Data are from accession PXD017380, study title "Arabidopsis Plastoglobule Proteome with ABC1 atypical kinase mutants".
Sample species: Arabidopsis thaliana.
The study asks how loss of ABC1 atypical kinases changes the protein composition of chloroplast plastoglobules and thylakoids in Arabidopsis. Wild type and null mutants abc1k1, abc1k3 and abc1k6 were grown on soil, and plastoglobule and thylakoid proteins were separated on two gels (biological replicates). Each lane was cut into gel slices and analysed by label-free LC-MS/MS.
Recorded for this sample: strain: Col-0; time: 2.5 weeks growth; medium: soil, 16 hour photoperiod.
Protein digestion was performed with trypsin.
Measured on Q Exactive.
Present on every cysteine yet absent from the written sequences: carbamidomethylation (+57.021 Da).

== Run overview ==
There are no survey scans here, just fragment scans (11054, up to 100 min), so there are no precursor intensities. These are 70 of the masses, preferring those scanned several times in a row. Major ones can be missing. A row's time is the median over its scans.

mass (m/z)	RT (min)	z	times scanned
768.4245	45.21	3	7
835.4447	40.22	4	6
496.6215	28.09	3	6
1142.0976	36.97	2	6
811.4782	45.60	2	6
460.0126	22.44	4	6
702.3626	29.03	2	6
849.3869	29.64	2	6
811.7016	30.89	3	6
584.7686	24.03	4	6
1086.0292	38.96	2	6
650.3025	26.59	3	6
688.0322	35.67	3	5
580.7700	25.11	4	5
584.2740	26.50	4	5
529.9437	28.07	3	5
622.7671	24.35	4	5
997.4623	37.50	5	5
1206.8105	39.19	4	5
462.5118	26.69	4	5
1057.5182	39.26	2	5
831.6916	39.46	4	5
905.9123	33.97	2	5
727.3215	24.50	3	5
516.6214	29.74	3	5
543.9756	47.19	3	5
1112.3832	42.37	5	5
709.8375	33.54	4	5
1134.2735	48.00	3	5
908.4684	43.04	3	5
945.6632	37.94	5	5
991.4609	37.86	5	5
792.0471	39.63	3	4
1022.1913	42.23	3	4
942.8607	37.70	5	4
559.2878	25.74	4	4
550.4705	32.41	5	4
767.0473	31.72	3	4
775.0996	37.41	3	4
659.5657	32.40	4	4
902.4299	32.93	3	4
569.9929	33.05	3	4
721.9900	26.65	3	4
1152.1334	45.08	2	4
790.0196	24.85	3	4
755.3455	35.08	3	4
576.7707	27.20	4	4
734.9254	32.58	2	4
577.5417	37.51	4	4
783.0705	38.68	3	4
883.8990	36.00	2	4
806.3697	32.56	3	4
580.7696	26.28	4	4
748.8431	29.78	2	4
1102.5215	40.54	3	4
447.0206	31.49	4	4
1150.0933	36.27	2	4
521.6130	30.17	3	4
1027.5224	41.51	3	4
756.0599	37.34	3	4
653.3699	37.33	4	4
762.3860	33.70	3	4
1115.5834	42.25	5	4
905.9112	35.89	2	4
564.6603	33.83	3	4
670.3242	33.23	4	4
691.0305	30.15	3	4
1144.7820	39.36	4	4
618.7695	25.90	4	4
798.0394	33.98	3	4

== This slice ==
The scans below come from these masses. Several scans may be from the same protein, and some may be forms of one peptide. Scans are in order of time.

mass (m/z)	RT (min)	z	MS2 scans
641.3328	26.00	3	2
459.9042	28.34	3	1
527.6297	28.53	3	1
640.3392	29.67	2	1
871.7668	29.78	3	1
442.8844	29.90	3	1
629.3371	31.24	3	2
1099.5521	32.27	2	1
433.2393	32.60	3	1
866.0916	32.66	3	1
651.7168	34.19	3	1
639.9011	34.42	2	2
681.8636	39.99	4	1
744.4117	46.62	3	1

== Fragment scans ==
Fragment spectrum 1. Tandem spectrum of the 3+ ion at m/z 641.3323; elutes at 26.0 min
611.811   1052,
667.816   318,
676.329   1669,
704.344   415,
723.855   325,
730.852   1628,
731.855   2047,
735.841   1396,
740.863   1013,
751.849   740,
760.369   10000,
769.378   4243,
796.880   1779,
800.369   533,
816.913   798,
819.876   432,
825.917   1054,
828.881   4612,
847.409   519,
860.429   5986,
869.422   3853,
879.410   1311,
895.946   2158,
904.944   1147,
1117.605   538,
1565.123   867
Peptide matches: unassigned

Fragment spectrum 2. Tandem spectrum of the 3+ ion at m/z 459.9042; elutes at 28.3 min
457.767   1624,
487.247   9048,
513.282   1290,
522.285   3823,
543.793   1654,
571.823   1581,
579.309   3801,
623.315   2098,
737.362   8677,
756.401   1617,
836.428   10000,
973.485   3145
Peptide matches: {"GYAIHVNGYVER": "99%"}
Protein: Nudix hydrolase 24, chloroplastic (NUDT24, P0C026)
Ion assignments: y7 = 836.43; y8 2+ = 487.25; y6 = 737.36; y10 2+ = 579.31; y8 = 973.49; y5 = 623.32; y9 2+ = 543.79

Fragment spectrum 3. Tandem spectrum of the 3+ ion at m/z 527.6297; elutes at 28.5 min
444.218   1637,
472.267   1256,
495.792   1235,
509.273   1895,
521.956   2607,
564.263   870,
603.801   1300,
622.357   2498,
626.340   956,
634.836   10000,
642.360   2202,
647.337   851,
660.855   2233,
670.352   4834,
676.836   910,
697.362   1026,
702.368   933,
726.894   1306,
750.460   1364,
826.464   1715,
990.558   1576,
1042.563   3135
Peptide matches: {"KLAPEYEKLGASFK": "99%"}
Protein: Protein disulfide-isomerase like 2-1 (PDIL2-1, O22263)
Ion assignments: y11 2+ = 634.84; y12 2+ = 670.35; y9 = 1042.56; precursor-NH3 3+ = 521.96; y6 = 622.36; y5 = 509.27; y7 = 750.46; y13 2+ = 726.89

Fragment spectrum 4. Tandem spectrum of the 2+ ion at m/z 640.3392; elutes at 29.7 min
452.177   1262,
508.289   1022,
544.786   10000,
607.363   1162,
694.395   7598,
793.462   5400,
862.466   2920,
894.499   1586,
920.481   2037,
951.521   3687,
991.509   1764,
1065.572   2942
Peptide matches: {"VDNGTVSVGYIR": "99%"}
Protein: Carboxyl-terminal-processing peptidase 1, chloroplastic (CTPA1, F4KHG6)
Ion assignments: y6 = 694.40; y7 = 793.46; y9 = 951.52; y10 = 1065.57; y8 = 894.50; y5 = 607.36; y4 = 508.29

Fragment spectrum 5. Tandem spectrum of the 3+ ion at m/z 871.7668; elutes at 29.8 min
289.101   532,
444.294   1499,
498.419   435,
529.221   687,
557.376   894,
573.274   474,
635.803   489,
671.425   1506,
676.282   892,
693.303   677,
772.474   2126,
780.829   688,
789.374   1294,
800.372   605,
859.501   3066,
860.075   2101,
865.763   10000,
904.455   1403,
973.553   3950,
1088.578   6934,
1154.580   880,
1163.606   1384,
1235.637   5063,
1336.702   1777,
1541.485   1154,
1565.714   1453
Peptide matches: {"QCKEFIKNDNTFDNSTNIAVVR": "99%"}
Protein: Uncharacterized methyltransferase At2g41040, chloroplastic (At2g41040, Q0WPT7)
Ion assignments: precursor-H2O 3+ = 865.76; y10 = 1088.58; y11 = 1235.64; y9 = 973.55; y8 = 859.50; y7 = 772.47; y12 = 1336.70; y6 = 671.43; y4 = 444.29; y16 2+ = 904.46; b6-NH3 = 789.37; y5 = 557.38; b5-NH3 = 676.28; y20-NH3 2+ = 1154.58; b4-NH3 = 529.22; b5 = 693.30; b2 = 289.10; b9-H2O 2+ = 573.27

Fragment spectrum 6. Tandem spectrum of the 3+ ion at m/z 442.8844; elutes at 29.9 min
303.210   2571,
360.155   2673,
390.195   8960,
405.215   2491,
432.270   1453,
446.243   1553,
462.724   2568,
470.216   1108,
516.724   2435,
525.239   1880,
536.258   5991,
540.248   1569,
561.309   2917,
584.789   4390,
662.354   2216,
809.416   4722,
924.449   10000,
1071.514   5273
Peptide matches: {"GTPFDFTEEKR": "99%"}
Protein: hypothetical protein (AT9943_LOCUS11343, A0A7G2EMF1)
Ion assignments: y7 = 924.45; y9 3+ = 390.20; y8 2+ = 536.26; y8 = 1071.51; y6 = 809.42; y9 2+ = 584.79; y4 = 561.31; int(PFD) = 360.16; y2 = 303.21; y7 2+ = 462.72; y6 2+ = 405.22; y5 = 662.35

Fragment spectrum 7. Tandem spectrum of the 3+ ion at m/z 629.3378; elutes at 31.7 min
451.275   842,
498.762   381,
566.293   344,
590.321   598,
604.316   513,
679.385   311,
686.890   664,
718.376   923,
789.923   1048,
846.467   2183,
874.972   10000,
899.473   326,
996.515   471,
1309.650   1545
Peptide matches: {"HGLIRPESPGYLDLYR": "99%"}
Protein: Nudix hydrolase 24, chloroplastic (NUDT24, P0C026)
Ion assignments: y15 2+ = 874.97; y14 2+ = 846.47; y11 = 1309.65; y13 2+ = 789.92; b13 2+ = 718.38; y3 = 451.28; b11 2+ = 604.32; y8 = 996.52; y8 2+ = 498.76; y4 = 566.29; y7 = 899.47; y5 = 679.39

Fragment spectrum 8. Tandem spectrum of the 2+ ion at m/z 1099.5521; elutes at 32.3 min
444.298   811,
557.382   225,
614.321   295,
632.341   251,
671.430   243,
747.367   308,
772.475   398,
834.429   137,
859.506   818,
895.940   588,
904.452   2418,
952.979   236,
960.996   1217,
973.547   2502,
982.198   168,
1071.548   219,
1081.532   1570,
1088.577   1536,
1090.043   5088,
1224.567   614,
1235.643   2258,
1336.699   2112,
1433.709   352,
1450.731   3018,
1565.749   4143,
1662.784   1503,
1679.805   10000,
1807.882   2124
Peptide matches: {"EFIKNDNTFDNSTNIAVVR with an M+1 precursor": "99%"}
Protein: Uncharacterized methyltransferase At2g41040, chloroplastic (At2g41040, Q0WPT7)
Ion assignments: y15 = 1679.81; precursor-H2O 2+ = 1090.04; y14 = 1565.75; y13 = 1450.73; y9 = 973.55; y16 2+ = 904.45; y11 = 1235.64; y16 = 1807.88; y12 = 1336.70; y10 = 1088.58; y15-NH3 = 1662.78; y17 2+ = 961.00; y8 = 859.51; y4 = 444.30; b10 = 1224.57; y16-NH3 2+ = 895.94; y7 = 772.48; y13-NH3 = 1433.71; b6 = 747.37; b5-H2O = 614.32; b5 = 632.34; y6 = 671.43; y5 = 557.38; y10-NH3 = 1071.55

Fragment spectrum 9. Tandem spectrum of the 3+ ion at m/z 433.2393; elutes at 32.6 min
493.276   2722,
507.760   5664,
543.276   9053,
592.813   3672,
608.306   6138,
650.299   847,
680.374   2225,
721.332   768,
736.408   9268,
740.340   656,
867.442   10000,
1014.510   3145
Peptide matches: {"LVAFMKDFQAK": "99%"}
Protein: Phosphoserine aminotransferase 1, chloroplastic (PSAT1, Q96255)
Ion assignments: y7 = 867.44; y6 = 736.41; y9 2+ = 543.28; y5 = 608.31; y8 2+ = 507.76; y10 2+ = 592.81; y8 = 1014.51; y4 = 493.28

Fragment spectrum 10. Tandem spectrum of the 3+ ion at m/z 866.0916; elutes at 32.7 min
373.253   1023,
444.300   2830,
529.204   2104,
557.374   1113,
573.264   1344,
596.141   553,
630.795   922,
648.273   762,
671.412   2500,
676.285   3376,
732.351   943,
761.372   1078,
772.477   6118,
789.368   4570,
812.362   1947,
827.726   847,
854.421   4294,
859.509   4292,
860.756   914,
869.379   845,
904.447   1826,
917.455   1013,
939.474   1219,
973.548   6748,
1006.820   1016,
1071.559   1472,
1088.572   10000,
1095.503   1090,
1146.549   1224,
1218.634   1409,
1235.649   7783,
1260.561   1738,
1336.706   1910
Relative to scan 5, the neutral mass is about 17.03 Da lighter. The peaks in common include scan 5's y6, y7, y8, y9, y10, y11, y12 and y16 2+. Moved by the same mass: that scan's b5 to 676.29.
Peptide matches: {"[Gln->pyro-Glu]-QCKEFIKNDNTFDNSTNIAVVR": "99%"}
Protein: Uncharacterized methyltransferase At2g41040, chloroplastic (At2g41040, Q0WPT7)
Ion assignments: y10 = 1088.57; y11 = 1235.65; y9 = 973.55; y7 = 772.48; b6 = 789.37; y8 = 859.51; b5 = 676.29; y4 = 444.30; y6 = 671.41; b4 = 529.20; b13 2+ = 812.36; y12 = 1336.71; y16 2+ = 904.45; b10 = 1260.56; y10-NH3 = 1071.56; y11-NH3 = 1218.63; y5 = 557.37; a6 = 761.37; y3 = 373.25; b7 = 917.46; b10 2+ = 630.80; b14 2+ = 869.38

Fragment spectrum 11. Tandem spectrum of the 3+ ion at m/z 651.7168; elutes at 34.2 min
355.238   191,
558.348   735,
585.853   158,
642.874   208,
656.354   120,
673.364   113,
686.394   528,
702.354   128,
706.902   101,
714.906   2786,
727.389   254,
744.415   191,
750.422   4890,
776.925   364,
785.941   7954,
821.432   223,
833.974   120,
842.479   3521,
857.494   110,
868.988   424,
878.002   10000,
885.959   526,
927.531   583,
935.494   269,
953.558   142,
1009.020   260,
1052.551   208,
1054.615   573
Peptide matches: {"VVALAAGSNVTLLADQVRR": "99%"}
Protein: 1-deoxy-D-xylulose 5-phosphate reductoisomerase, chloroplastic (DXR, Q9XFS9)
Ion assignments: y17 2+ = 878.00; y15 2+ = 785.94; y14 2+ = 750.42; y16 2+ = 842.48; y13 2+ = 714.91; y4 = 558.35; y18 2+ = 927.53; y9-NH3 = 1054.62; y12 2+ = 686.39; y17-H2O 2+ = 868.99; y15-H2O 2+ = 776.93; y6-NH3 = 727.39; y11 2+ = 642.87; int(VALA) = 355.24; y6 = 744.42; y10 2+ = 585.85; y8-NH3 = 953.56; y16-NH3 2+ = 833.97; y5-NH3 = 656.35; y5 = 673.36; y7 = 857.49

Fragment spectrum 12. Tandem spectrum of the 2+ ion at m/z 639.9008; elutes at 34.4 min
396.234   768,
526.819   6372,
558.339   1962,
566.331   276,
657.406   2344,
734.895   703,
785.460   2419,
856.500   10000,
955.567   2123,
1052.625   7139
Peptide matches: {"LIPVAQVANVVR": "99%"}
Protein: Nudix hydrolase 24, chloroplastic (NUDT24, P0C026)
Ion assignments: y8 = 856.50; y10 = 1052.63; y10 2+ = 526.82; y7 = 785.46; y6 = 657.41; y9 = 955.57; y5 = 558.34; int(PVAQVA) = 566.33

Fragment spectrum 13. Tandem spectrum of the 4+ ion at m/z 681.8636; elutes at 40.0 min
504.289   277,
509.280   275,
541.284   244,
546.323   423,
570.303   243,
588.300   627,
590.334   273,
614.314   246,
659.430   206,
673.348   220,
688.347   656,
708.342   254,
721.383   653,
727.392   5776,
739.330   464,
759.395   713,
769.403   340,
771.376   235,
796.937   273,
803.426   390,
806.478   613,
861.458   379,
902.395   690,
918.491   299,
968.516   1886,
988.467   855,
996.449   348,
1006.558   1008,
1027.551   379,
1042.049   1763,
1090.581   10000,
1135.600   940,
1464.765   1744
Peptide matches: {"SLMNVPFTLEKSELEAEFIKEAAK": "90%"}
Protein: Phosphoserine aminotransferase 1, chloroplastic (PSAT1, Q96255) (or a close relative)
Ion assignments: y19 2+ = 1090.58; y19 3+ = 727.39; y17 2+ = 968.52; y18 2+ = 1042.05; y13 = 1464.77; y9 = 1006.56; y10 = 1135.60; int(PFTLE) = 588.30; y7 = 806.48; y5 = 546.32; y15 2+ = 861.46; y8-NH3 = 918.49; y14 2+ = 796.94; b7-H2O = 771.38

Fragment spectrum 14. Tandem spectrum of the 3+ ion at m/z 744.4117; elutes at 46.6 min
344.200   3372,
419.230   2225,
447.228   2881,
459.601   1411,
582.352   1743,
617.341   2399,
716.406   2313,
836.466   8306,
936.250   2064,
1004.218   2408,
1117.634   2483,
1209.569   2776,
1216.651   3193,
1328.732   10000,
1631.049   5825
Peptide matches: {"LGEFIPFVIEEQIVGYIHK": "90%"}
Protein: Nudix hydrolase 24, chloroplastic (NUDT24, P0C026) (or a close relative)
Ion assignments: y11 = 1328.73; y14 2+ = 836.47; int(PFV) = 344.20; b4 = 447.23; y5 = 617.34; y6 = 716.41; a4 = 419.23

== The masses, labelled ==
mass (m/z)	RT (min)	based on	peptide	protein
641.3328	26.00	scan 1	unassigned	-
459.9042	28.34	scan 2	GYAIHVNGYVER	NUDT24
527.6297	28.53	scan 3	KLAPEYEKLGASFK	PDIL2-1
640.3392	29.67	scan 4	VDNGTVSVGYIR	CTPA1
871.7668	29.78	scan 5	QCKEFIKNDNTFDNSTNIAVVR	At2g41040
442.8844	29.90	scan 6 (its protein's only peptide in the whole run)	GTPFDFTEEKR	hypothetical protein (A0A7G2EMF1) (rests on one peptide)
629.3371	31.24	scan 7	HGLIRPESPGYLDLYR	NUDT24
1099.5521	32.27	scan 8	EFIKNDNTFDNSTNIAVVR with an M+1 precursor	At2g41040
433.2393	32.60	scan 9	LVAFMKDFQAK	PSAT1
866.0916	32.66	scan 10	[Gln->pyro-Glu]-QCKEFIKNDNTFDNSTNIAVVR	At2g41040
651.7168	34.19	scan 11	VVALAAGSNVTLLADQVRR	DXR
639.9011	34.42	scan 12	LIPVAQVANVVR	NUDT24
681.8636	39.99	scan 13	SLMNVPFTLEKSELEAEFIKEAAK	PSAT1 (or a close relative)
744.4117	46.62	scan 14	LGEFIPFVIEEQIVGYIHK	NUDT24 (or a close relative)

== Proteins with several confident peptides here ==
- Scans 2, 7, 12 and 14: 4 peptides of Nudix hydrolase 24, chloroplastic (NUDT24, P0C026). These scans cover residues 93-111, 196-207, 311-322 and 342-357 of its 365 residues. 1 of the peptides could also come from a close relative.
- Scans 5, 8 and 10: 2 peptides of Uncharacterized methyltransferase At2g41040, chloroplastic (At2g41040, Q0WPT7). These scans cover residues 223-244 of its 352 residues.
- Scans 9 and 13: 2 peptides of Phosphoserine aminotransferase 1, chloroplastic (PSAT1, Q96255). These scans cover residues 364-387 and 418-428 of its 430 residues. 1 of the peptides could also come from a close relative.